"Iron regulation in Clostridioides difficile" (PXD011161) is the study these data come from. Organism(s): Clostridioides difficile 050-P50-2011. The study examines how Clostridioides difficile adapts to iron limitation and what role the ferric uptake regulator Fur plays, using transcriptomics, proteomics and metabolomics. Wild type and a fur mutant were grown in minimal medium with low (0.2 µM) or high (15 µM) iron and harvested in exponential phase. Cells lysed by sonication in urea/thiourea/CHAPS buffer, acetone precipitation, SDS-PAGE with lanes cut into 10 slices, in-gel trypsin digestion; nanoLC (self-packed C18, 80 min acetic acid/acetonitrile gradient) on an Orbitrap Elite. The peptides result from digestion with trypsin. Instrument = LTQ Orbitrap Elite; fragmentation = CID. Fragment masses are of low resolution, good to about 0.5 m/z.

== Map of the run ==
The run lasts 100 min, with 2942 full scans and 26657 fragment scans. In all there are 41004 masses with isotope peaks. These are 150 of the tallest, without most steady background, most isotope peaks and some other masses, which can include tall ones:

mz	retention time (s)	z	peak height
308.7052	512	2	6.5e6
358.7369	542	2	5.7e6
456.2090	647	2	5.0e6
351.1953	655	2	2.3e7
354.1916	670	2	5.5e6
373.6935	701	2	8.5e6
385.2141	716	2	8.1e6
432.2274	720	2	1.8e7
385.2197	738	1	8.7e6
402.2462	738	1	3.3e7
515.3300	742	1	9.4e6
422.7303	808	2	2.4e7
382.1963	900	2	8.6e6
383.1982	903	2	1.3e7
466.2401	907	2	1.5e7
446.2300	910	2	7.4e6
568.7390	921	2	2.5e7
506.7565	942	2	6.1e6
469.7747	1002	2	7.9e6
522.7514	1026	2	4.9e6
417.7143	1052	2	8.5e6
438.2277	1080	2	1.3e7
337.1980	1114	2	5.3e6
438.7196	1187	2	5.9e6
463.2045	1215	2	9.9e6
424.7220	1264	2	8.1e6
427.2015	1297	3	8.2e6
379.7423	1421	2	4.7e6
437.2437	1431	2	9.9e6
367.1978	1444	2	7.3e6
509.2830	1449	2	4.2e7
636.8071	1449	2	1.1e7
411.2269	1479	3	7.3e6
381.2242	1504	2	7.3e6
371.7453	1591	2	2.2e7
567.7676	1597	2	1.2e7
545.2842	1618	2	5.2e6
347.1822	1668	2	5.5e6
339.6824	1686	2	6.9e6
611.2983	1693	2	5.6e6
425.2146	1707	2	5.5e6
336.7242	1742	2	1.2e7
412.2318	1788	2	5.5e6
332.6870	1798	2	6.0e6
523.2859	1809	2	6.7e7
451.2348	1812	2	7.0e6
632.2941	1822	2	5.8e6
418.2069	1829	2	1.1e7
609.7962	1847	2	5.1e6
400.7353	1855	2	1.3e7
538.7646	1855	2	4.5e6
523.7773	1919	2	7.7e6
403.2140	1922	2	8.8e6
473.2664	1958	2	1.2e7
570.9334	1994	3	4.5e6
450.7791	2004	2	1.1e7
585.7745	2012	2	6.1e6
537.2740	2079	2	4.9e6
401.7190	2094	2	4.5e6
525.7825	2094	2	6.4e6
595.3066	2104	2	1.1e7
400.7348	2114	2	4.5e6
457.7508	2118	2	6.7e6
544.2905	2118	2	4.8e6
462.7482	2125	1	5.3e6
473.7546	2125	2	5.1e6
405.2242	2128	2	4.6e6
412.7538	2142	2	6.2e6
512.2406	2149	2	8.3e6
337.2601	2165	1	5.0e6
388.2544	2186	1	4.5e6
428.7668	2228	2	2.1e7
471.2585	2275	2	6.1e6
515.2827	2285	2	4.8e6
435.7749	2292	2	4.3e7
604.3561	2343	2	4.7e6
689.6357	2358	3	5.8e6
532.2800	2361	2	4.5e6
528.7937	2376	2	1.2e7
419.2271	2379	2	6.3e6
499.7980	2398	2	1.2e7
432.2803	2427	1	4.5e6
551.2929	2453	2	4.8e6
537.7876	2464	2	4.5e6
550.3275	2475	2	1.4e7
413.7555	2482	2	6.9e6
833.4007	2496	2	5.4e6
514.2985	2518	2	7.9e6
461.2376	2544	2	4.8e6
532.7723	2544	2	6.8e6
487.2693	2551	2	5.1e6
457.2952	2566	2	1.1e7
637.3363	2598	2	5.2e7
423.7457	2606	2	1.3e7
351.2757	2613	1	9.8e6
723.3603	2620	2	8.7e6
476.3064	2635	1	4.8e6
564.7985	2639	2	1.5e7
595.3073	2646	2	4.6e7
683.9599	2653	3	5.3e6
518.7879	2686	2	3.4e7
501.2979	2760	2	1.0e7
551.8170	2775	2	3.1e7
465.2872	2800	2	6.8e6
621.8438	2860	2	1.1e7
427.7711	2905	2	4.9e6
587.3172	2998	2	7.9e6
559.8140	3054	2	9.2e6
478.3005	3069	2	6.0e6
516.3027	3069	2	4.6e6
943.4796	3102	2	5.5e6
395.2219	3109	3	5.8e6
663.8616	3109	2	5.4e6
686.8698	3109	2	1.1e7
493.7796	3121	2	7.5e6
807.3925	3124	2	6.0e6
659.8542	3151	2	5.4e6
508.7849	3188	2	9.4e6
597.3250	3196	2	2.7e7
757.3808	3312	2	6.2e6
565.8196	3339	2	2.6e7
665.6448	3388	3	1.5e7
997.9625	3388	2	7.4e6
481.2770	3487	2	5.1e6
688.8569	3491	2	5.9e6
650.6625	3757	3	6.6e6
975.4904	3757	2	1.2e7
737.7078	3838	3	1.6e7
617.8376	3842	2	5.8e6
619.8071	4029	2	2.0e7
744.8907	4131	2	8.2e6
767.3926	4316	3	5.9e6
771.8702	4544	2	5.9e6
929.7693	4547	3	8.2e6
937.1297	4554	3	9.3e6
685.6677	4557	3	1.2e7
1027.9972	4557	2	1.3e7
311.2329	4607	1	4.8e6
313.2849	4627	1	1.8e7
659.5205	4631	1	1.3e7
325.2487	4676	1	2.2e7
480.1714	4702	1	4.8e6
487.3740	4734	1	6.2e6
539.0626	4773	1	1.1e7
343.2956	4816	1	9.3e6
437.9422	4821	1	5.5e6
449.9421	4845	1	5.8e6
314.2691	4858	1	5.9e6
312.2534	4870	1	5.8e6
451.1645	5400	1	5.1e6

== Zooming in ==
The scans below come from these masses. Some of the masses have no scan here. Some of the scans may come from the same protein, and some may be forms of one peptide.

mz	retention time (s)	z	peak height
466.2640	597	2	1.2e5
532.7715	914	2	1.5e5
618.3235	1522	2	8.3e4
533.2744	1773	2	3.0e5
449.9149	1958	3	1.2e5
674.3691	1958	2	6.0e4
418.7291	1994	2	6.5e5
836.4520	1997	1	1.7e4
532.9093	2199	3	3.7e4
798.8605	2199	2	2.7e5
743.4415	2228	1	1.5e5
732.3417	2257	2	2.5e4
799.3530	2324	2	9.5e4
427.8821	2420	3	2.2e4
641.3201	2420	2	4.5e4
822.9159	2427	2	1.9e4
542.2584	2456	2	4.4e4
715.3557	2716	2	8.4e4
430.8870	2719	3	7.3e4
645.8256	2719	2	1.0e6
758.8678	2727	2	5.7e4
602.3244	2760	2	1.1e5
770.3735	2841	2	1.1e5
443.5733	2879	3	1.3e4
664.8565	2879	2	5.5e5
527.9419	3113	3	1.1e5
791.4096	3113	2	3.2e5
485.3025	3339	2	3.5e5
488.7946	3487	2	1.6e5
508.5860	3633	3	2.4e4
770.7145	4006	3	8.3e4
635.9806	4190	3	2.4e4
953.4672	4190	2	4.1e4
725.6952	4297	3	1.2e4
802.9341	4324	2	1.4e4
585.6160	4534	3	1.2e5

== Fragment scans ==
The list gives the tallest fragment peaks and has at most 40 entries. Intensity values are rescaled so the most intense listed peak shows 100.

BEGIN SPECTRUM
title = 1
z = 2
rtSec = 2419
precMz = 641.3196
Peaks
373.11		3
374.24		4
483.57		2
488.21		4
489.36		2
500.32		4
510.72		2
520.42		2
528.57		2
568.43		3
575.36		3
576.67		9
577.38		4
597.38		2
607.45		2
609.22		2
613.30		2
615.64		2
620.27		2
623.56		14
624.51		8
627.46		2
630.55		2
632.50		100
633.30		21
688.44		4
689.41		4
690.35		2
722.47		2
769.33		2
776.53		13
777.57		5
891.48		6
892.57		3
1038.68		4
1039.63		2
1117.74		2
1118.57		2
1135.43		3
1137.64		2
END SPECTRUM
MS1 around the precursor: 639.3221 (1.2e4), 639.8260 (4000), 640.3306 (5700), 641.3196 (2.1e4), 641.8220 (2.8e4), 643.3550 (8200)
Top candidate: ENFDSLSDKVK (high, 99%)
From: Fibronectin type III domain protein (NCTC13307_04848, A0A381KP94)
Interpreted peaks:
y7+: 776.53
y9+: 1038.68
b10+: 1135.43
b3-H2O+: 373.11
b4-H2O+: 488.21
b5-H2O+: 575.36
b6-H2O+: 688.44
b10-NH3+: 1118.57
y10++ or y5+: 576.67
prec-H2O++: 632.50
y7+ isotope: 777.57
y9+ isotope: 1039.63

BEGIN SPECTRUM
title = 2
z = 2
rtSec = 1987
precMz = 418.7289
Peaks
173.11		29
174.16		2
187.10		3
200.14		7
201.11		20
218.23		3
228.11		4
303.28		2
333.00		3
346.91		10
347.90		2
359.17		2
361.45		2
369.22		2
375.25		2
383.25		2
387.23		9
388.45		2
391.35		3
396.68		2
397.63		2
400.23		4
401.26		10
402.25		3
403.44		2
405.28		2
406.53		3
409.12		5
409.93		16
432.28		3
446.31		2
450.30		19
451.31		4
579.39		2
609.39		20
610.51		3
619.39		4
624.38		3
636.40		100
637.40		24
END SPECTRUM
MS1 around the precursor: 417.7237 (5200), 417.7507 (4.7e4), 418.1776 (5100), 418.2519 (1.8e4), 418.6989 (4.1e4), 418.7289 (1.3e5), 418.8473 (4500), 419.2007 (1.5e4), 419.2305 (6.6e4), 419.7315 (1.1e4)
Top candidate: TVGFVDAK (high, 99%)
From: Fibronectin type III domain protein (NCTC13307_04848, A0A381KP94)
Interpreted peaks:
y2+: 218.23
y4+: 432.28
y5+: 579.39
y6+: 636.40
b2+: 201.11
b4+: 405.28
y2-H2O+: 200.14
b4-H2O+: 387.23
a2+: 173.11
prec-H2O++: 409.93
y6+ isotope: 637.40

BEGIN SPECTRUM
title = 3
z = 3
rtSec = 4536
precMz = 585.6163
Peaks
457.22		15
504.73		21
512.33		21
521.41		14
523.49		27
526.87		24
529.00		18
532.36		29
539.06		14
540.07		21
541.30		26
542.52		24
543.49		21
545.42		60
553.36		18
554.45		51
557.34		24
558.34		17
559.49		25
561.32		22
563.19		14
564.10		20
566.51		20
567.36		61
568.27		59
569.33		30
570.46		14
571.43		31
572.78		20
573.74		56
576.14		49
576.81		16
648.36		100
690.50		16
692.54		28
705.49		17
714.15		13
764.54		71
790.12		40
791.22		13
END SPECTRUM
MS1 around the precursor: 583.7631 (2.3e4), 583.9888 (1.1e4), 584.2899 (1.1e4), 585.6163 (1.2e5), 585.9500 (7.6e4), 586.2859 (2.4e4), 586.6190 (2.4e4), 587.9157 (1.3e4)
Top candidate: SAWSFITNTVSDGDVR (fairly high, 90%)
From: Fibronectin type III domain protein (NCTC13307_04848, A0A381KP94)
Interpreted peaks:
y5+: 561.32
y6+: 648.36
y10++: 532.36
b6+: 692.54
b10++: 554.45
b10-H2O++: 545.42

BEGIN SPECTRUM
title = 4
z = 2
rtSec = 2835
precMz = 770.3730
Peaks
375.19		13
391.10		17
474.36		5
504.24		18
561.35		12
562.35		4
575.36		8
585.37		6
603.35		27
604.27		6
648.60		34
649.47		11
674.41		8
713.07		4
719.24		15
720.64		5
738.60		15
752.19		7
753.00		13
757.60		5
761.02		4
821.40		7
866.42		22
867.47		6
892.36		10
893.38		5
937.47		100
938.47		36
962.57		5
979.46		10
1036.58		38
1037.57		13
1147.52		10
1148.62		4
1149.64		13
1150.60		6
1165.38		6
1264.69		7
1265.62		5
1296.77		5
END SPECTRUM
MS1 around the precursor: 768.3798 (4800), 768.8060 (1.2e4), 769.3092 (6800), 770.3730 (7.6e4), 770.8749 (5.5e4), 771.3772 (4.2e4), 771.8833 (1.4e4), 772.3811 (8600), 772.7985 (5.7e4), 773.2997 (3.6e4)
Top candidate: DQM[Oxidation]LVAM[Oxidation]ASSVVEK (high, 99%)
From: Fibronectin type III domain protein (NCTC13307_04848, A0A381KP94)
Interpreted peaks:
y3+: 375.19
y4+: 474.36
y5+: 561.35
y7+: 719.24
y8+: 866.42
y9+: 937.47
y10+: 1036.58
y11+: 1149.64
y12+: 1296.77
y13++: 713.07
b3+: 391.10
b4+: 504.24
b5+: 603.35
b6+: 674.41
b7+: 821.40
b8+: 892.36
b9+: 979.46
b12+: 1264.69
b5-H2O+: 585.37
b9-NH3+: 962.57
b11-H2O+: 1147.52
y12++ or y6+: 648.60
y5+ isotope: 562.35
b5+ isotope: 604.27
y8+ isotope: 867.47
b8+ isotope: 893.38
y9+ isotope: 938.47
y10+ isotope: 1037.57
y11+ isotope: 1150.60
b12+ isotope: 1265.62

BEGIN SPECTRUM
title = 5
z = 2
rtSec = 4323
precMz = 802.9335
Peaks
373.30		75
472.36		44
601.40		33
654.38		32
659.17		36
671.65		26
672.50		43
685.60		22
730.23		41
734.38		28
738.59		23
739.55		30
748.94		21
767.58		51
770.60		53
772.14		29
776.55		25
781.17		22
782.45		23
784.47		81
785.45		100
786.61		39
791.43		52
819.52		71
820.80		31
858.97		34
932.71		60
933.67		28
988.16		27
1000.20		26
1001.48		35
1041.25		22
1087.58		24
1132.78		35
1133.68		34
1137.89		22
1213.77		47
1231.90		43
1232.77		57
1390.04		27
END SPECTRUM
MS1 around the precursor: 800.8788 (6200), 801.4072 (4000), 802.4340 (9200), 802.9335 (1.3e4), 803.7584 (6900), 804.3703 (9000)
Top candidate: TISGEALLFAEVPEK via the M+1 peak (high, 99%)
From: Fibronectin type III domain protein (NCTC13307_04848, A0A381KP94)
Interpreted peaks:
y3+: 373.30
y4+: 472.36
y5+: 601.40
y7+: 819.52
y8+: 932.71
y13+: 1390.04
b8+: 785.45
b11+: 1132.78
b12+: 1231.90
b8-H2O+: 767.58
b12-H2O+: 1213.77
y6+ or b7+: 672.50
b8+ isotope: 786.61
y8+ isotope: 933.67

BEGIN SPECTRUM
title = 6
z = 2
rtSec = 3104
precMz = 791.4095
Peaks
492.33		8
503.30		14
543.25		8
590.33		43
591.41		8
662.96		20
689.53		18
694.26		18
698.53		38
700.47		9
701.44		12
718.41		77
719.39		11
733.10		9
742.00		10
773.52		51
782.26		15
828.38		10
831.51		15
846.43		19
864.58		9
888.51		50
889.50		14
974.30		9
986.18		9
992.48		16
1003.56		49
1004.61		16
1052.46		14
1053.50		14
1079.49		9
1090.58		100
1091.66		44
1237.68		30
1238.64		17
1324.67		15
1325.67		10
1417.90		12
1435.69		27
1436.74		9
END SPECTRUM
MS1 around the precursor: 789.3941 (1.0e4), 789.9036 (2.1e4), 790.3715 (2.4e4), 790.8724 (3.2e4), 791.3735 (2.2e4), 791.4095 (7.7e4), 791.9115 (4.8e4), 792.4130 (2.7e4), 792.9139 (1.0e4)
Top candidate: VSASFSDGIQSGSLVK (high, 99%)
From: Fibronectin type III domain protein (NCTC13307_04848, A0A381KP94)
Interpreted peaks:
y5+: 503.30
y6+: 590.33
y7+: 718.41
y8+: 831.51
y9+: 888.51
y10+: 1003.56
y11+: 1090.58
y12+: 1237.68
y13+: 1324.67
y13++: 662.96
y14++: 698.53
y15++: 742.00
b5+: 492.33
b7+: 694.26
b10+: 992.48
b11+: 1079.49
b15+: 1435.69
y7-H2O+: 700.47
y7-NH3+: 701.44
y14-H2O++: 689.53
b9-H2O+: 846.43
prec-H2O++: 782.26
y6+ isotope: 591.41
y7+ isotope: 719.39
y9+ isotope: 889.50
y10+ isotope: 1004.61
y11+ isotope: 1091.66
y12+ isotope: 1238.64
y13+ isotope: 1325.67
b15+ isotope: 1436.74

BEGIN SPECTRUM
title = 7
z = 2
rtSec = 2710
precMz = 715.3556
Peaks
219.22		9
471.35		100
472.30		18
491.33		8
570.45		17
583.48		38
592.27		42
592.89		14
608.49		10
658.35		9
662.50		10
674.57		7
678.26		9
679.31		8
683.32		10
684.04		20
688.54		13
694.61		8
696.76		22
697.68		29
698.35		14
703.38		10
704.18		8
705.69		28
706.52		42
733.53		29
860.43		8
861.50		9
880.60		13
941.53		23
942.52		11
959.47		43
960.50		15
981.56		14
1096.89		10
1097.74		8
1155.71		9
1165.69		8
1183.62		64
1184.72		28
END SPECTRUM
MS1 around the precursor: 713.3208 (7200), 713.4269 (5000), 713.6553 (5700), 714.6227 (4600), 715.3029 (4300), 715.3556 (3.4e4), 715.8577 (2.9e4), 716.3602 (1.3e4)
Top candidate: FVSDTM[Oxidation]YVPVGAK (high, 99%)
From: Fibronectin type III domain protein (NCTC13307_04848, A0A381KP94)
Interpreted peaks:
y5+: 471.35
y6+: 570.45
y7+: 733.53
y8+: 880.60
y9+: 981.56
y9++: 491.33
y11+: 1183.62
y11++: 592.27
b7+: 860.43
b8+: 959.47
b10+: 1155.71
y11-H2O+: 1165.69
y11-H2O++: 583.48
b8-H2O+: 941.53
a2+: 219.22
prec-H2O++: 706.52
y5+ isotope: 472.30
b8-H2O+ isotope: 942.52
b8+ isotope: 960.50
y11+ isotope: 1184.72

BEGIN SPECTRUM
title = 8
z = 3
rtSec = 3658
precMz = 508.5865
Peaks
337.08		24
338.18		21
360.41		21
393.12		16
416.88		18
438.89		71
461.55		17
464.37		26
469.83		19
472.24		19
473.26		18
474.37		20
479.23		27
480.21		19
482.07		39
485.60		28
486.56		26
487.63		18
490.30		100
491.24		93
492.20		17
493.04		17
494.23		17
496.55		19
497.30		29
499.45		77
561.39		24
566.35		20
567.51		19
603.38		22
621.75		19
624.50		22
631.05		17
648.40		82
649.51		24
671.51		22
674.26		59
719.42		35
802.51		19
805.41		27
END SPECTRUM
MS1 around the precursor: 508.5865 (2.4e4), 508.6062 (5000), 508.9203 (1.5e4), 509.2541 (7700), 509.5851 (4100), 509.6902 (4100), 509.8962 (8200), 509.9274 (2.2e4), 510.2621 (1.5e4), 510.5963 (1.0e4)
Against scan 4, this peptide measures about 15.99 Da lighter. The peaks in common include scan 4's b5+, b6+, y4+, y5+ and y7+. Shifted by that mass: that scan's b7+ to 805.41.
Top candidate: DQM[Oxidation]LVAMASSVVEK (high, 98%)
From: Fibronectin type III domain protein (NCTC13307_04848, A0A381KP94)
Interpreted peaks:
y4+: 474.37
y5+: 561.39
y6+: 648.40
y7+: 719.42
y7++: 360.41
y9++: 461.55
b5+: 603.38
b6+: 674.26
b7+: 805.41
b8++: 438.89
b9++: 482.07
b11-H2O++: 566.35
y6+ isotope: 649.51

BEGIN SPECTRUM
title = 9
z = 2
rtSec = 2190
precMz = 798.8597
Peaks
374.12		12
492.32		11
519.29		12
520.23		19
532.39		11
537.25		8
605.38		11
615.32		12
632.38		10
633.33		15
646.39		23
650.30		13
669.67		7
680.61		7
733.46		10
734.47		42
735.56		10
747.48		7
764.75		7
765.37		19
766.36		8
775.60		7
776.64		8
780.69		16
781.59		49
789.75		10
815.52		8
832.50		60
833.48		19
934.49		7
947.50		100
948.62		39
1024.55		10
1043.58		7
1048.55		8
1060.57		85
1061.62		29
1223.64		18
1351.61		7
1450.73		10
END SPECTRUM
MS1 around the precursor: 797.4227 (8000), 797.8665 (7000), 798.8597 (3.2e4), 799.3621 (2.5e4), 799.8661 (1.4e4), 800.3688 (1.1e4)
Top candidate: SDGNYLDGENGTQVK (high, 99%)
From: Fibronectin type III domain protein (NCTC13307_04848, A0A381KP94)
Interpreted peaks:
y5+: 532.39
y6+: 646.39
y7+: 775.60
y8+: 832.50
y9+: 947.50
y10+: 1060.57
y11+: 1223.64
y12++: 669.67
b4+: 374.12
b5+: 537.25
b6+: 650.30
b7+: 765.37
b13+: 1351.61
b14+: 1450.73
y8-NH3+: 815.52
y10-NH3+: 1043.58
b5-H2O+: 519.29
b5-NH3+: 520.23
b6-H2O+: 632.38
b6-NH3+: 633.33
b7-H2O+: 747.48
b9-NH3+: 934.49
b10-NH3+: 1048.55
prec-H2O++: 789.75
b7+ isotope: 766.36
y8+ isotope: 833.48
y9+ isotope: 948.62
y10+ isotope: 1061.62

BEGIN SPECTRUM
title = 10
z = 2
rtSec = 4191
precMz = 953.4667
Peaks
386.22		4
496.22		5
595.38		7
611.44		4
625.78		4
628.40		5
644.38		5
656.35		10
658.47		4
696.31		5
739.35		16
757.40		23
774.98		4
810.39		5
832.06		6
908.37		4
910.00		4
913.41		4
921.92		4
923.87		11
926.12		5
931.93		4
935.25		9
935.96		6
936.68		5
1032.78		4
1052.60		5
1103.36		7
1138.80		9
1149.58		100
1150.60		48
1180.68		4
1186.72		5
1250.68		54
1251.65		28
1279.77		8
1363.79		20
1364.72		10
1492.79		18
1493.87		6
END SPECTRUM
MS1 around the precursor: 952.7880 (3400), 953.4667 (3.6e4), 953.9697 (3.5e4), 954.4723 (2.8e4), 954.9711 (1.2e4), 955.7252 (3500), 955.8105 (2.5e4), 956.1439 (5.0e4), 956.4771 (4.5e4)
Top candidate: AWGVEITPELNSIM[Oxidation]DSK (high, 99%)
From: Fibronectin type III domain protein (NCTC13307_04848, A0A381KP94)
Interpreted peaks:
y4+: 496.22
y6+: 696.31
y7+: 810.39
y9+: 1052.60
y10+: 1149.58
y11+: 1250.68
y11++: 625.78
y12+: 1363.79
y13+: 1492.79
b6+: 656.35
b7+: 757.40
b7-H2O+: 739.35
b12-H2O+: 1279.77
a4+: 386.22
a6+: 628.40
y10+ isotope: 1150.60
y11+ isotope: 1251.65
y12+ isotope: 1364.72
y13+ isotope: 1493.87

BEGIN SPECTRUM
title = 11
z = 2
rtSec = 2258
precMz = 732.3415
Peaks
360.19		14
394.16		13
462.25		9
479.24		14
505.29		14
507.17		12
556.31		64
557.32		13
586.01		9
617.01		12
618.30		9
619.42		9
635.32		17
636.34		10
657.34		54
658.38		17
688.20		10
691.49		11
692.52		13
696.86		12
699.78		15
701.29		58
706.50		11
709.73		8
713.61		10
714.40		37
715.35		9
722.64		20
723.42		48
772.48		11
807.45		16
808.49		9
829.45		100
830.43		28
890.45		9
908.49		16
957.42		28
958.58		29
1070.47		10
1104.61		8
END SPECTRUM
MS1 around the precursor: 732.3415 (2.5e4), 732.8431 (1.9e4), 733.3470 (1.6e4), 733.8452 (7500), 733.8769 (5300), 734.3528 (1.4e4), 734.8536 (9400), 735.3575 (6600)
Top candidate: YN[Deamidated]DLQGDTPVGQR (fairly high, 95%)
From: Fibronectin type III domain protein (NCTC13307_04848, A0A381KP94)
Interpreted peaks:
y3+: 360.19
y5+: 556.31
y6+: 657.34
y7+: 772.48
y8+: 829.45
y9+: 957.42
y10+: 1070.47
b3+: 394.16
b4+: 507.17
b5+: 635.32
b7+: 807.45
b8+: 908.49
b10+: 1104.61
b5-NH3+: 618.30
b8-H2O+: 890.45
a4+ or y9++: 479.24
prec-H2O++: 723.42
y5+ isotope: 557.32
y6+ isotope: 658.38
b7+ isotope: 808.49
y8+ isotope: 830.43

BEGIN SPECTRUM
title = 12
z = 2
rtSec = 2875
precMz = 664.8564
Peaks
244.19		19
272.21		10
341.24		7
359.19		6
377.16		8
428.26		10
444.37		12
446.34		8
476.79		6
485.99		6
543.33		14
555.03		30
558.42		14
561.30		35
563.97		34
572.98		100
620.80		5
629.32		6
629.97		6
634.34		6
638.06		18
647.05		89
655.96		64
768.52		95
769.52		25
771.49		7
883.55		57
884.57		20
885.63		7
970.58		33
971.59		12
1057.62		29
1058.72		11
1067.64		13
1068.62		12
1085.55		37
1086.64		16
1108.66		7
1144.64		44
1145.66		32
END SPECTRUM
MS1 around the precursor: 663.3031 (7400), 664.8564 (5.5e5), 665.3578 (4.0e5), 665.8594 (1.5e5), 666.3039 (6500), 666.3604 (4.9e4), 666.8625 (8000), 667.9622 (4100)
Top candidate: ALSSSDPINSLPK (high, 99%)
From: Fibronectin type III domain protein (NCTC13307_04848, A0A381KP94)
Interpreted peaks:
y4+: 444.37
y5+: 558.42
y7+: 768.52
y8+: 883.55
y9+: 970.58
y9++: 485.99
y10+: 1057.62
y11+: 1144.64
y11++: 572.98
y12++: 629.32
b3+: 272.21
b4+: 359.19
b5+: 446.34
b6+: 561.30
b8+: 771.49
b11+: 1085.55
y9-H2O++: 476.79
b4-H2O+: 341.24
b5-H2O+: 428.26
b6-H2O+: 543.33
b11-H2O+: 1067.64
y2+ or a3+: 244.19
prec-H2O++: 655.96
y7+ isotope: 769.52
y8+ isotope: 884.57
y9+ isotope: 971.59
y10+ isotope: 1058.72
b11+ isotope: 1086.64
y11+ isotope: 1145.66

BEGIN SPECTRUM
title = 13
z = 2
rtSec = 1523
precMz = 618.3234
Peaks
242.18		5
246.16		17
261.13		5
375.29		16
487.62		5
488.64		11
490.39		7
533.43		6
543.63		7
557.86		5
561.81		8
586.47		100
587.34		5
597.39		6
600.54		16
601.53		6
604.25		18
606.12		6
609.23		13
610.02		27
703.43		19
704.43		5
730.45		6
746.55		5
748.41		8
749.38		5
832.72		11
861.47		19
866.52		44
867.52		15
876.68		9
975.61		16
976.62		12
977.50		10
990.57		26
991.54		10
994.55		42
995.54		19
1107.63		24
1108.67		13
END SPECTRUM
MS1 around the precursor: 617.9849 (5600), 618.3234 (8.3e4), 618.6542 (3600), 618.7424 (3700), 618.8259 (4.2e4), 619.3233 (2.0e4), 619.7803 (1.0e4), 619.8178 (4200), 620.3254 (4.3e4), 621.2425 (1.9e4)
Top candidate: KIQYVNDEAR (high, 99%)
From: Fibronectin type III domain protein (NCTC13307_04848, A0A381KP94)
Interpreted peaks:
y2+: 246.16
y3+: 375.29
y4+: 490.39
y5+: 604.25
y6+: 703.43
y7+: 866.52
y8+: 994.55
y9+: 1107.63
b2+: 242.18
b4+: 533.43
b6+: 746.55
b7+: 861.47
b8+: 990.57
prec-H2O++: 609.23
y6+ isotope: 704.43
y7+ isotope: 867.52
b8+ isotope: 991.54
y8+ isotope: 995.54
y9+ isotope: 1108.67

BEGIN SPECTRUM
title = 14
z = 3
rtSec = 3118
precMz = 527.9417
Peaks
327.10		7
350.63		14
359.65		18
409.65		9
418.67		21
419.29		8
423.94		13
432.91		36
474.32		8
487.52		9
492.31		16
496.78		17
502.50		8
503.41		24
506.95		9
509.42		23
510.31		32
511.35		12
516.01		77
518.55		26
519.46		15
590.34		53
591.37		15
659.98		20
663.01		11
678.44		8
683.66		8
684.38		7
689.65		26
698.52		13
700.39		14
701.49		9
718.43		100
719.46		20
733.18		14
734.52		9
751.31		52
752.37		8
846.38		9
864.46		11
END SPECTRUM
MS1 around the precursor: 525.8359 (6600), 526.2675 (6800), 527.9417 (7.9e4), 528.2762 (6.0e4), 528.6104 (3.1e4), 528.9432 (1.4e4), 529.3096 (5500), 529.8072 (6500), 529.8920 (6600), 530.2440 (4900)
The same neutral mass as scan 6, in a different charge state and at about the same time. Recurring here: that scan's b5+, y5+, y6+, y7+, y13++ and y14++.
Top candidate: VSASFSDGIQSGSLVK (high, 99%)
From: Fibronectin type III domain protein (NCTC13307_04848, A0A381KP94)
Interpreted peaks:
y5+: 503.41
y6+: 590.34
y7+: 718.43
y10++: 502.50
y13++: 663.01
y14++: 698.52
b5+: 492.31
b8+: 751.31
b9+: 864.46
b9++: 432.91
b10++: 496.78
y7-H2O+: 700.39
b4-H2O+: 327.10
b5-H2O+: 474.32
b9-H2O++: 423.94
b14-H2O++: 659.98
y6+ isotope: 591.37
y7+ isotope: 719.46
b8+ isotope: 752.37

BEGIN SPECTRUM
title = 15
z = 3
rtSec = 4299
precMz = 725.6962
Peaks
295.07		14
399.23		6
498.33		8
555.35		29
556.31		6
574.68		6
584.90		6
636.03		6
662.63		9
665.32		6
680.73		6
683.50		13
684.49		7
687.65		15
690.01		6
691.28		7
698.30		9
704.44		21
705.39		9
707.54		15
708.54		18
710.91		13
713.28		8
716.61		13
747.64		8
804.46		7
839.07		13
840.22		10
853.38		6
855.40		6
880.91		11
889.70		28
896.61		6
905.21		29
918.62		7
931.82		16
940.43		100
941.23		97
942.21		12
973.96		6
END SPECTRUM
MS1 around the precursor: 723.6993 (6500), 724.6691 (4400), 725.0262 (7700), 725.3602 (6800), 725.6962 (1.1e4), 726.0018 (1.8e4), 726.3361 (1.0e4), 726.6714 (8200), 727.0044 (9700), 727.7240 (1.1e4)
Top candidate: unidentified

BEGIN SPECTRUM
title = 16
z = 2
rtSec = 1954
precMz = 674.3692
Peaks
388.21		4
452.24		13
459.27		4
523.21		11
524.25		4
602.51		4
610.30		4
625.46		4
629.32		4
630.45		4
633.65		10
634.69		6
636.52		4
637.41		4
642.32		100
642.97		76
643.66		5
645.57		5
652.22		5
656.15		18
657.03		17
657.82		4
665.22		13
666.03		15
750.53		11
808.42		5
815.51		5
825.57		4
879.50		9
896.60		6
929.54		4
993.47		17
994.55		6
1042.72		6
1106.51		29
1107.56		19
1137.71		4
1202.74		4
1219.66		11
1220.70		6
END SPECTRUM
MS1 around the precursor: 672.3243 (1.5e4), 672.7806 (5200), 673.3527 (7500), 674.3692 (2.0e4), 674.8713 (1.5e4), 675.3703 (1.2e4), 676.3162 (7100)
Top candidate: KILNENIASM[Oxidation]AK (high, 99%)
From: Fibronectin type III domain protein (NCTC13307_04848, A0A381KP94)
Interpreted peaks:
y4+: 452.24
y5+: 523.21
y6+: 636.52
y7+: 750.53
y8+: 879.50
y9+: 993.47
y10+: 1106.51
y11+: 1219.66
y11++: 610.30
b7+: 825.57
b8+: 896.60
y11-NH3+: 1202.74
b7-NH3+: 808.42
prec-H2O++: 665.22
y5+ isotope: 524.25
y9+ isotope: 994.55
y10+ isotope: 1107.56
y11+ isotope: 1220.70

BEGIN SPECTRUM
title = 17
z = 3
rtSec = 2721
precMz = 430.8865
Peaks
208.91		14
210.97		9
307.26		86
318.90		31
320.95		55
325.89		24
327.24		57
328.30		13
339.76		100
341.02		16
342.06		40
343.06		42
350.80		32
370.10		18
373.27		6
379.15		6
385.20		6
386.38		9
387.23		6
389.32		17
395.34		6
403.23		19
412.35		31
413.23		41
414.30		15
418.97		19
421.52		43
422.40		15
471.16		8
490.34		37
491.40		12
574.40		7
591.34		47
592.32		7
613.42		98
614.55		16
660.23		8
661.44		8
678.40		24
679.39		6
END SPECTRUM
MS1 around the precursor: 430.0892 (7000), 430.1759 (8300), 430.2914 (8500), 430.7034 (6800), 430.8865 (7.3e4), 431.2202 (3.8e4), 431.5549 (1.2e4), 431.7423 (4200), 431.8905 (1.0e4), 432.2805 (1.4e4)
Top candidate: FTDNISPLNNR (fairly high, 90%)
From: Fibronectin type III domain protein (NCTC13307_04848, A0A381KP94)
Interpreted peaks:
y3+: 403.23
y5+: 613.42
y5++: 307.26
y6++: 350.80
b5+: 591.34
b6+: 678.40
b6++: 339.76
y3-H2O+: 385.20
b5-NH3+: 574.40
b7-H2O++: 379.15
b5+ isotope: 592.32
y5+ isotope: 614.55
b6+ isotope: 679.39

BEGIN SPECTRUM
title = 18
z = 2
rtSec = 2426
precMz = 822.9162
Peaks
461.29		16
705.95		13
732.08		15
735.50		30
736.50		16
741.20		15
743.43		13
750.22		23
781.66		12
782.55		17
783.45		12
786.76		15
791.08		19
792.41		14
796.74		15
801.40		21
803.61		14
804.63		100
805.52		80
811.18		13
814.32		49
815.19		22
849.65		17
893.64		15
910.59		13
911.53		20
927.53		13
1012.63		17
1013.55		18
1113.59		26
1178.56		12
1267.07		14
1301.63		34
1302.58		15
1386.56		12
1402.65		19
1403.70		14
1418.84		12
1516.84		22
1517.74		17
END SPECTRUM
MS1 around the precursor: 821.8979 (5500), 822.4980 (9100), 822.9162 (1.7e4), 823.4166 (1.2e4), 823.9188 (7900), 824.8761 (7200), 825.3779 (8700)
Top candidate: KNTSTTYNPLTNYK (high, 99%)
From: Fibronectin type III domain protein (NCTC13307_04848, A0A381KP94)
Interpreted peaks:
y6+: 735.50
y7+: 849.65
y8+: 1012.63
y9+: 1113.59
y11+: 1301.63
y12+: 1402.65
y13+: 1516.84
b8+: 910.59
b13++ or y13-H2O++: 750.22
prec-H2O++: 814.32
y6+ isotope: 736.50
y11+ isotope: 1302.58
y12+ isotope: 1403.70
y13+ isotope: 1517.74

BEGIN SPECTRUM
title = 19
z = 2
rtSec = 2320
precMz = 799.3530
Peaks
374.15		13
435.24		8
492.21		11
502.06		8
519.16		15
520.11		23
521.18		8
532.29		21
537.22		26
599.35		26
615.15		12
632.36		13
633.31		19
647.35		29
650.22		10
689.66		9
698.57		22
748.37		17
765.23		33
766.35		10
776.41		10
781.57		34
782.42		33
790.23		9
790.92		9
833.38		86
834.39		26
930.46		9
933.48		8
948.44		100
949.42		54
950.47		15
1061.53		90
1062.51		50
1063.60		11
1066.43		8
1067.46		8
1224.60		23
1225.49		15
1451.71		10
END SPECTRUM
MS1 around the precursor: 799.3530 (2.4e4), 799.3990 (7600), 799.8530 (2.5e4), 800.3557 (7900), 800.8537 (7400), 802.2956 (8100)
Relative to scan 9, the neutral mass is about 0.99 Da heavier. Recurring here: that scan's b4+, b5+, b6+, b7+ and y5+.
Top candidate: SDGNYLDGEN[Deamidated]GTQVK (high, 99%)
From: Fibronectin type III domain protein (NCTC13307_04848, A0A381KP94)
Interpreted peaks:
y5+: 532.29
y6+: 647.35
y7+: 776.41
y8+: 833.38
y9+: 948.44
y10+: 1061.53
y11+: 1224.60
y13++: 698.57
b4+: 374.15
b5+: 537.22
b6+: 650.22
b7+: 765.23
b10+: 1066.43
b14+: 1451.71
y9-H2O+: 930.46
b5-H2O+: 519.16
b5-NH3+: 520.11
b6-H2O+: 632.36
b6-NH3+: 633.31
b7-NH3+: 748.37
prec-H2O++: 790.23
b5-NH3+ isotope: 521.18
b7+ isotope: 766.35
y8+ isotope: 834.39
y9+ isotope: 949.42
y10+ isotope: 1062.51
y11+ isotope: 1225.49

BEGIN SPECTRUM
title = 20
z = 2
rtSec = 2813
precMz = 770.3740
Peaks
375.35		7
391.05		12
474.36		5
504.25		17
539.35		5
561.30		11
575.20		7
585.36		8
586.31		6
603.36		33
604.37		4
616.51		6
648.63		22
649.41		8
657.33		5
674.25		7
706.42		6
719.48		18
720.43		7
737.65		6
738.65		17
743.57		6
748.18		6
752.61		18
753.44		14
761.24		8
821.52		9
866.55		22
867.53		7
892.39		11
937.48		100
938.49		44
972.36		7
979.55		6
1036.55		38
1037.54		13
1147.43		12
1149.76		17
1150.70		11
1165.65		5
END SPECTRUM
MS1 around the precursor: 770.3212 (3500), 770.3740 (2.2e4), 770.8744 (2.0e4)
The same precursor as scan 4 and at about the same time. Shared peaks include scan 4's y3+, y4+, y5+, y7+, y8+, y9+, y10+ and y11+.
Top candidate: DQM[Oxidation]LVAM[Oxidation]ASSVVEK (high, 99%)
From: Fibronectin type III domain protein (NCTC13307_04848, A0A381KP94)
Interpreted peaks:
y3+: 375.35
y4+: 474.36
y5+: 561.30
y6+: 648.63
y7+: 719.48
y8+: 866.55
y9+: 937.48
y10+: 1036.55
y11+: 1149.76
b3+: 391.05
b4+: 504.25
b5+: 603.36
b6+: 674.25
b7+: 821.52
b8+: 892.39
b9+: 979.55
b11+: 1165.65
b5-H2O+: 585.36
b6-NH3+: 657.33
b11-H2O+: 1147.43
b5+ isotope: 604.37
y7+ isotope: 720.43
y8+ isotope: 867.53
y9+ isotope: 938.49
y10+ isotope: 1037.54
y11+ isotope: 1150.70

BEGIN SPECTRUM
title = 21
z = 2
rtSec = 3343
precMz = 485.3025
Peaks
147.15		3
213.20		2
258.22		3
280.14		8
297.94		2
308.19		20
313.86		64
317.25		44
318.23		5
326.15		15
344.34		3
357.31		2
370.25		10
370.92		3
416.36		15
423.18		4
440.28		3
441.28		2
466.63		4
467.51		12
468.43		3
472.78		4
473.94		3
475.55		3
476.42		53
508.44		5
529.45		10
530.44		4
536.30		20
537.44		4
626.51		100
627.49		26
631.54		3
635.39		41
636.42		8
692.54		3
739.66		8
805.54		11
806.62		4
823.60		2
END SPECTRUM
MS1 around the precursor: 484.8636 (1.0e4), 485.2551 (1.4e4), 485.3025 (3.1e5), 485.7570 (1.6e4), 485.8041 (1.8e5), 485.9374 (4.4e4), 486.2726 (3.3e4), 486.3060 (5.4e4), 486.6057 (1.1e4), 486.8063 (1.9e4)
Top candidate: ETLPIVGLK (high, 99%)
From: Fibronectin type III domain protein (NCTC13307_04848, A0A381KP94)
Interpreted peaks:
y1+: 147.15
y3+: 317.25
y4+: 416.36
y5+: 529.45
y6+: 626.51
y6++: 313.86
y7+: 739.66
y7++: 370.25
b3+: 344.34
b4+: 441.28
b2-H2O+: 213.20
b3-H2O+: 326.15
b5-H2O+: 536.30
b6-H2O+: 635.39
b7-H2O+: 692.54
b8-H2O+: 805.54
prec-H2O++: 476.42
y5+ isotope: 530.44
b5-H2O+ isotope: 537.44
y6+ isotope: 627.49
b6-H2O+ isotope: 636.42
b8-H2O+ isotope: 806.62

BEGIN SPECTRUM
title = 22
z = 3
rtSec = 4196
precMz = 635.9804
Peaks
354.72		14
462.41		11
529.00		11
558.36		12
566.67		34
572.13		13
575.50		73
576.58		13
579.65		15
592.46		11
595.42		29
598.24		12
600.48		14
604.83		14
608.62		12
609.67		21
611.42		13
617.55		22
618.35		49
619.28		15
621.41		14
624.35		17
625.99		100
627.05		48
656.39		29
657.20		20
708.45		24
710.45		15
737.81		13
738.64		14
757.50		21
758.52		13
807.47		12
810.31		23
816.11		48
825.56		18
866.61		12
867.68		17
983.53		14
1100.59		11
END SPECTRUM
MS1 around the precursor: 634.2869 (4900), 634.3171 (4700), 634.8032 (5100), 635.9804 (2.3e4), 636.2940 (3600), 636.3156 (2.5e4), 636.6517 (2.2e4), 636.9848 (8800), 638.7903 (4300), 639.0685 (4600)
The same neutral mass as scan 10, in a different charge state and at about the same time. Shared peaks include scan 10's b6+, b7+, y7+ and y11++.
Top candidate: AWGVEITPELNSIM[Oxidation]DSK (fairly high, 90%)
From: Fibronectin type III domain protein (NCTC13307_04848, A0A381KP94)
Interpreted peaks:
y7+: 810.31
y8++: 462.41
y10++: 575.50
y11++: 625.99
b6+: 656.39
b7+: 757.50
b9+: 983.53
y15-H2O++: 816.11
b7+ isotope: 758.52

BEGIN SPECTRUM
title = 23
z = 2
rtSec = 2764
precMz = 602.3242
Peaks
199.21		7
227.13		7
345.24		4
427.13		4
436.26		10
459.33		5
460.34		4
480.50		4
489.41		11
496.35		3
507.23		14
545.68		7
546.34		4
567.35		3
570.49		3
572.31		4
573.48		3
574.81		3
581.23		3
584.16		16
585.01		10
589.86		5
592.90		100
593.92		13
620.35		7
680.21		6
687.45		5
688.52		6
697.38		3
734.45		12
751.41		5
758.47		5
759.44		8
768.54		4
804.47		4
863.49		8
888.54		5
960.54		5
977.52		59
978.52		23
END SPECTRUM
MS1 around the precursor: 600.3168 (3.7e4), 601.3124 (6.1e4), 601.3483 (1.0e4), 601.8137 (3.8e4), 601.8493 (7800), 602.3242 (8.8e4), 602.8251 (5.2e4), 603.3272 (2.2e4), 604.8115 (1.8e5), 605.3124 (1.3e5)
Top candidate: ILNENIASMAK (high, 99%)
From: Fibronectin type III domain protein (NCTC13307_04848, A0A381KP94)
Interpreted peaks:
y4+: 436.26
y5+: 507.23
y6+: 620.35
y7+: 734.45
y8+: 863.49
y9+: 977.52
y9++: 489.41
b2+: 227.13
b5+: 584.16
b6+: 697.38
b7+: 768.54
y9-NH3+: 960.54
b5-NH3+: 567.35
b7-NH3+: 751.41
a2+: 199.21
prec-H2O++: 592.90
y9+ isotope: 978.52

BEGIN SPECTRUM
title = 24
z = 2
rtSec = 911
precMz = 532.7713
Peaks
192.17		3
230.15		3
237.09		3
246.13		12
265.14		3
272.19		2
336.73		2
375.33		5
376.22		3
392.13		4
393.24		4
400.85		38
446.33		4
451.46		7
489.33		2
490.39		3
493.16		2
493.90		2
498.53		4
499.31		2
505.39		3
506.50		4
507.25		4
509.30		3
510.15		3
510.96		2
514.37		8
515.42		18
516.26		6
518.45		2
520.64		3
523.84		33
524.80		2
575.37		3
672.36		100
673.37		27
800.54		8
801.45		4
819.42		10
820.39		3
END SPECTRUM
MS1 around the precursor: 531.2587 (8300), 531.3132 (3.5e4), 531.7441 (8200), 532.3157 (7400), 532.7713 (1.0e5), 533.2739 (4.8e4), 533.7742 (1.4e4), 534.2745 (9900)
Top candidate: YTKPEAEAR (high, 99%)
From: Fibronectin type III domain protein (NCTC13307_04848, A0A381KP94)
Interpreted peaks:
y2+: 246.13
y4+: 446.33
y5+: 575.37
y6+: 672.36
y7+: 800.54
y7++: 400.85
b2+: 265.14
b3+: 393.24
b4+: 490.39
b7+: 819.42
a2+: 237.09
prec-H2O++: 523.84
b7+ isotope: 820.39

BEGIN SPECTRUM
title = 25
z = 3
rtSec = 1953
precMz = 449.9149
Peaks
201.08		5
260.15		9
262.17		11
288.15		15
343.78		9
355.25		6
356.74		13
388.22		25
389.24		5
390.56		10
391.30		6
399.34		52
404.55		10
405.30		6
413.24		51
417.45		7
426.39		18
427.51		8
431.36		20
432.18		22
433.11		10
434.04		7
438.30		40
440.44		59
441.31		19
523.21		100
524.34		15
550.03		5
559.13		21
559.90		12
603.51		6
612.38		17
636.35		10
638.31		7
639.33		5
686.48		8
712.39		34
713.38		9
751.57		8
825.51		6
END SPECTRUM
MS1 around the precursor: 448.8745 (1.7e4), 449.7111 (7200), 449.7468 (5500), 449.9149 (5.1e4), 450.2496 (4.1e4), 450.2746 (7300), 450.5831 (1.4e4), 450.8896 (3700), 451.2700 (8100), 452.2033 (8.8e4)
Same neutral mass as scan 16, at another charge and at about the same time. Shared peaks include scan 16's b7+, y5+ and y6+.
Top candidate: KILNENIASM[Oxidation]AK (fairly high, 90%)
From: Fibronectin type III domain protein (NCTC13307_04848, A0A381KP94)
Interpreted peaks:
y5+: 523.21
y5++: 262.17
y6+: 636.35
y8++: 440.44
b3+: 355.25
b6+: 712.39
b6++: 356.74
b7+: 825.51
b7++: 413.24
y2-NH3+: 201.08
y8-H2O++: 431.36
y5+ isotope: 524.34
b6+ isotope: 713.38

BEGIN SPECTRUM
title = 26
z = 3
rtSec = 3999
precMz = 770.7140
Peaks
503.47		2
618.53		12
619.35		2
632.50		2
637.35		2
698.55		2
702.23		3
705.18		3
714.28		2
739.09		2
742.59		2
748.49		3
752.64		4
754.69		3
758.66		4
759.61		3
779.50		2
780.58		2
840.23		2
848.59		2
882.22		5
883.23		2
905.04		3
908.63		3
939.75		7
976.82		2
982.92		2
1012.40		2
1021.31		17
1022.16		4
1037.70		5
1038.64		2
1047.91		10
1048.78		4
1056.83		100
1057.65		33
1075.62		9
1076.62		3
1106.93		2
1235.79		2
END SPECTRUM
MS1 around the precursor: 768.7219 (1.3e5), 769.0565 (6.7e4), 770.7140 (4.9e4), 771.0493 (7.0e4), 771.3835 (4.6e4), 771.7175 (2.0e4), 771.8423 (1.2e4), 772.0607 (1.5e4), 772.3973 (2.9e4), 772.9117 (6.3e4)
Top candidate: VVAYDYHLNPTEEFEVGTVK (high, 99%)
From: Fibronectin type III domain protein (NCTC13307_04848, A0A381KP94)
Interpreted peaks:
y7+: 779.50
y8+: 908.63
y9+: 1037.70
y11+: 1235.79
y11++: 618.53
y15++: 882.22
y16++: 939.75
y17++: 1021.31
y18++: 1056.83
b9+: 1075.62
b11++: 637.35
b12++: 702.23
b14++: 840.23
y18-H2O++ or y18-NH3++: 1047.91
y9+ isotope: 1038.64
b9+ isotope: 1076.62

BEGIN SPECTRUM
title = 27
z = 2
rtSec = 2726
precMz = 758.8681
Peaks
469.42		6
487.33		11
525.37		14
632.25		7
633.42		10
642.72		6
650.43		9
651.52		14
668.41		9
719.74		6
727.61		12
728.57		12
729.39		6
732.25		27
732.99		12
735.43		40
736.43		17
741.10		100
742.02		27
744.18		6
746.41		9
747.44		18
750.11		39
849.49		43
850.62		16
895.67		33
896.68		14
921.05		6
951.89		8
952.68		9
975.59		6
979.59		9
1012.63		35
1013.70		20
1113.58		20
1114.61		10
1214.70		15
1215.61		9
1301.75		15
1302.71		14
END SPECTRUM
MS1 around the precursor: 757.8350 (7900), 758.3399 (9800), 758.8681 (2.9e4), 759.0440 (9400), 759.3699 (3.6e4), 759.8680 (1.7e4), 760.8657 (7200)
Against scan 18, this peptide measures about 128.10 Da lighter. Shared peaks include that scan's y6+, y7+, y8+, y9+ and y11+.
Top candidate: NTSTTYNPLTNYK (high, 99%)
From: Fibronectin type III domain protein (NCTC13307_04848, A0A381KP94)
Interpreted peaks:
y4+: 525.37
y6+: 735.43
y7+: 849.49
y8+: 1012.63
y9+: 1113.58
y10+: 1214.70
y11+: 1301.75
y11++: 651.52
b6+: 668.41
b5-H2O+: 487.33
b6-H2O+: 650.43
b9-NH3+: 975.59
prec-H2O++: 750.11
y6+ isotope: 736.43
y7+ isotope: 850.62
y8+ isotope: 1013.70
y9+ isotope: 1114.61
y10+ isotope: 1215.61
y11+ isotope: 1302.71

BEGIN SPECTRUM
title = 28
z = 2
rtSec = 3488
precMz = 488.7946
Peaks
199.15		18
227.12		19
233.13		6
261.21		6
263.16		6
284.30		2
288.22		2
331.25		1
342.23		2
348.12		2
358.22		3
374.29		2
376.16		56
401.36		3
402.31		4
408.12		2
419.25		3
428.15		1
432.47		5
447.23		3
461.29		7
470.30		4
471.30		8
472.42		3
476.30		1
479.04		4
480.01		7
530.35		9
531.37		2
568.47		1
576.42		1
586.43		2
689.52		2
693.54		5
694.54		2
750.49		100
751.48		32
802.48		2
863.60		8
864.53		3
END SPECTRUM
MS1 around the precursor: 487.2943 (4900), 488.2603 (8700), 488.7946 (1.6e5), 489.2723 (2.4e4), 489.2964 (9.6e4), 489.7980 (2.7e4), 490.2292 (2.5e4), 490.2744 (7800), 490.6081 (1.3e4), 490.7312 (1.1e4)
Top candidate: ILGYEIIR (high, 99%)
From: Fibronectin type III domain protein (NCTC13307_04848, A0A381KP94)
Interpreted peaks:
y3+: 401.36
y4+: 530.35
y5+: 693.54
y6+: 750.49
y6++: 376.16
y7+: 863.60
y7++: 432.47
b2+: 227.12
b3+: 284.30
b4+: 447.23
a2+: 199.15
a4+: 419.25
prec-H2O++: 480.01
y4+ isotope: 531.37
y5+ isotope: 694.54
y6+ isotope: 751.48
y7+ isotope: 864.53

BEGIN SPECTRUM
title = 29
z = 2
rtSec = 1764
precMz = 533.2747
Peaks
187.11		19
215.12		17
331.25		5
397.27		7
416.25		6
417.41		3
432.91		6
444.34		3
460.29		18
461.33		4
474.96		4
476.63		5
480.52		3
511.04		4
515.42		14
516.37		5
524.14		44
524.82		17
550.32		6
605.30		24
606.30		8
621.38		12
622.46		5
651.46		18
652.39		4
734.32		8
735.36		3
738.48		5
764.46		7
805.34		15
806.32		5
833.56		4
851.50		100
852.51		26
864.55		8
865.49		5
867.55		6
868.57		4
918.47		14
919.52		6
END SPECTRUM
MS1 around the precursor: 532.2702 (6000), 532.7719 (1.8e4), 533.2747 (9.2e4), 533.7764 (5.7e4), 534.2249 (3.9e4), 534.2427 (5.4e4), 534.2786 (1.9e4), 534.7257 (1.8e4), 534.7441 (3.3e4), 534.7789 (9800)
Top candidate: TISLTDSNSK (high, 99%)
From: Fibronectin type III domain protein (NCTC13307_04848, A0A381KP94)
Interpreted peaks:
y5+: 550.32
y6+: 651.46
y7+: 764.46
y8+: 851.50
b2+: 215.12
b5+: 516.37
b9+: 919.52
y3-NH3+: 331.25
y8-H2O+: 833.56
b4-H2O+: 397.27
a2+: 187.11
prec-H2O++: 524.14
y6+ isotope: 652.39
y8+ isotope: 852.51

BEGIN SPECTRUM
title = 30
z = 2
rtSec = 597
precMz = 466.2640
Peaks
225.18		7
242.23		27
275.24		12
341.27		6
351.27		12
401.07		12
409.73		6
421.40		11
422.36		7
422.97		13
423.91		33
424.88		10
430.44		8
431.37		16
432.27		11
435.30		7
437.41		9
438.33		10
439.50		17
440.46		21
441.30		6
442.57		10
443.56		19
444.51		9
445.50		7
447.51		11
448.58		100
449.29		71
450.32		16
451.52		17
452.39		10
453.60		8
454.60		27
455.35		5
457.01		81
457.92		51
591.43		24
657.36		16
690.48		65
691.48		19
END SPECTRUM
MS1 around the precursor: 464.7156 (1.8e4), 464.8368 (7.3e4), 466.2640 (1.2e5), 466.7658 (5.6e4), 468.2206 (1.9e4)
Top candidate: IQVSNDKK (fairly high, 95%)
From: Fibronectin type III domain protein (NCTC13307_04848, A0A381KP94)
Interpreted peaks:
y2+: 275.24
y5+: 591.43
y6+: 690.48
y7++: 409.73
b2+: 242.23
b3+: 341.27
b6+: 657.36
b2-NH3+: 225.18
prec-H2O++: 457.01
y6+ isotope: 691.48

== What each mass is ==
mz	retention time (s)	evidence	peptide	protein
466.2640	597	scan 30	IQVSNDKK	Fibronectin type III domain protein (A0A381KP94)
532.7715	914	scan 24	YTKPEAEAR	Fibronectin type III domain protein (A0A381KP94)
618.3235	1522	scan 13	KIQYVNDEAR	Fibronectin type III domain protein (A0A381KP94)
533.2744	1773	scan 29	TISLTDSNSK	Fibronectin type III domain protein (A0A381KP94)
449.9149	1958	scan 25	KILNENIASM[Oxidation]AK	Fibronectin type III domain protein (A0A381KP94)
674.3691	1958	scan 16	KILNENIASM[Oxidation]AK	Fibronectin type III domain protein (A0A381KP94)
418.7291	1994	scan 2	TVGFVDAK	Fibronectin type III domain protein (A0A381KP94)
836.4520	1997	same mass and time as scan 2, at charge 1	TVGFVDAK	Fibronectin type III domain protein (A0A381KP94)
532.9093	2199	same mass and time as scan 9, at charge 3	SDGNYLDGENGTQVK	Fibronectin type III domain protein (A0A381KP94)
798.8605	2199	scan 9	SDGNYLDGENGTQVK	Fibronectin type III domain protein (A0A381KP94)
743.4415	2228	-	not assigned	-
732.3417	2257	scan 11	YN[Deamidated]DLQGDTPVGQR	Fibronectin type III domain protein (A0A381KP94)
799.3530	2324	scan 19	SDGNYLDGEN[Deamidated]GTQVK	Fibronectin type III domain protein (A0A381KP94)
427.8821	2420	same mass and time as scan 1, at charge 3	ENFDSLSDKVK	Fibronectin type III domain protein (A0A381KP94)
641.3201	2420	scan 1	ENFDSLSDKVK	Fibronectin type III domain protein (A0A381KP94)
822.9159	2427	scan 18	KNTSTTYNPLTNYK	Fibronectin type III domain protein (A0A381KP94)
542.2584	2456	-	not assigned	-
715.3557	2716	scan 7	FVSDTM[Oxidation]YVPVGAK	Fibronectin type III domain protein (A0A381KP94)
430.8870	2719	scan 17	FTDNISPLNNR	Fibronectin type III domain protein (A0A381KP94)
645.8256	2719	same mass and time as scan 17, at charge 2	FTDNISPLNNR	Fibronectin type III domain protein (A0A381KP94)
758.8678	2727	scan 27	NTSTTYNPLTNYK	Fibronectin type III domain protein (A0A381KP94)
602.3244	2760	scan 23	ILNENIASMAK	Fibronectin type III domain protein (A0A381KP94)
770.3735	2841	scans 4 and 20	DQM[Oxidation]LVAM[Oxidation]ASSVVEK	Fibronectin type III domain protein (A0A381KP94)
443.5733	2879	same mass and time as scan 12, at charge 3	ALSSSDPINSLPK	Fibronectin type III domain protein (A0A381KP94)
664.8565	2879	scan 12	ALSSSDPINSLPK	Fibronectin type III domain protein (A0A381KP94)
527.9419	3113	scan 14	VSASFSDGIQSGSLVK	Fibronectin type III domain protein (A0A381KP94)
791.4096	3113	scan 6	VSASFSDGIQSGSLVK	Fibronectin type III domain protein (A0A381KP94)
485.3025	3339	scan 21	ETLPIVGLK	Fibronectin type III domain protein (A0A381KP94)
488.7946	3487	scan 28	ILGYEIIR	Fibronectin type III domain protein (A0A381KP94)
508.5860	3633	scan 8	DQM[Oxidation]LVAMASSVVEK	Fibronectin type III domain protein (A0A381KP94)
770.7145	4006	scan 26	VVAYDYHLNPTEEFEVGTVK	Fibronectin type III domain protein (A0A381KP94)
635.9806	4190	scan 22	AWGVEITPELNSIM[Oxidation]DSK	Fibronectin type III domain protein (A0A381KP94)
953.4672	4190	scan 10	AWGVEITPELNSIM[Oxidation]DSK	Fibronectin type III domain protein (A0A381KP94)
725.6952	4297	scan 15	not assigned	-
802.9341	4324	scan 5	TISGEALLFAEVPEK via the M+1 peak	Fibronectin type III domain protein (A0A381KP94)
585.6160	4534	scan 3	SAWSFITNTVSDGDVR	Fibronectin type III domain protein (A0A381KP94)

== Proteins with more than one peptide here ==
- Scans 1, 2, 3, 4, 5, 6, 7, 8, 9, 10, 11, 12, 13, 14, 16, 17, 18, 19, 20, 21, 22, 23, 24, 25, 26, 27, 28, 29 and 30: 23 peptides of Fibronectin type III domain protein (NCTC13307_04848, A0A381KP94). These scans cover residues 1341-1367, 1375-1391, 1399-1408, 1410-1421, 1425-1440, 1457-1479, 1482-1489, 1496-1506, 1512-1531, 1541-1556, 1616-1633, 1645-1666, 1805-1819, 1837-1847, 1853-1878 and 1885-1894 of its 1925 residues.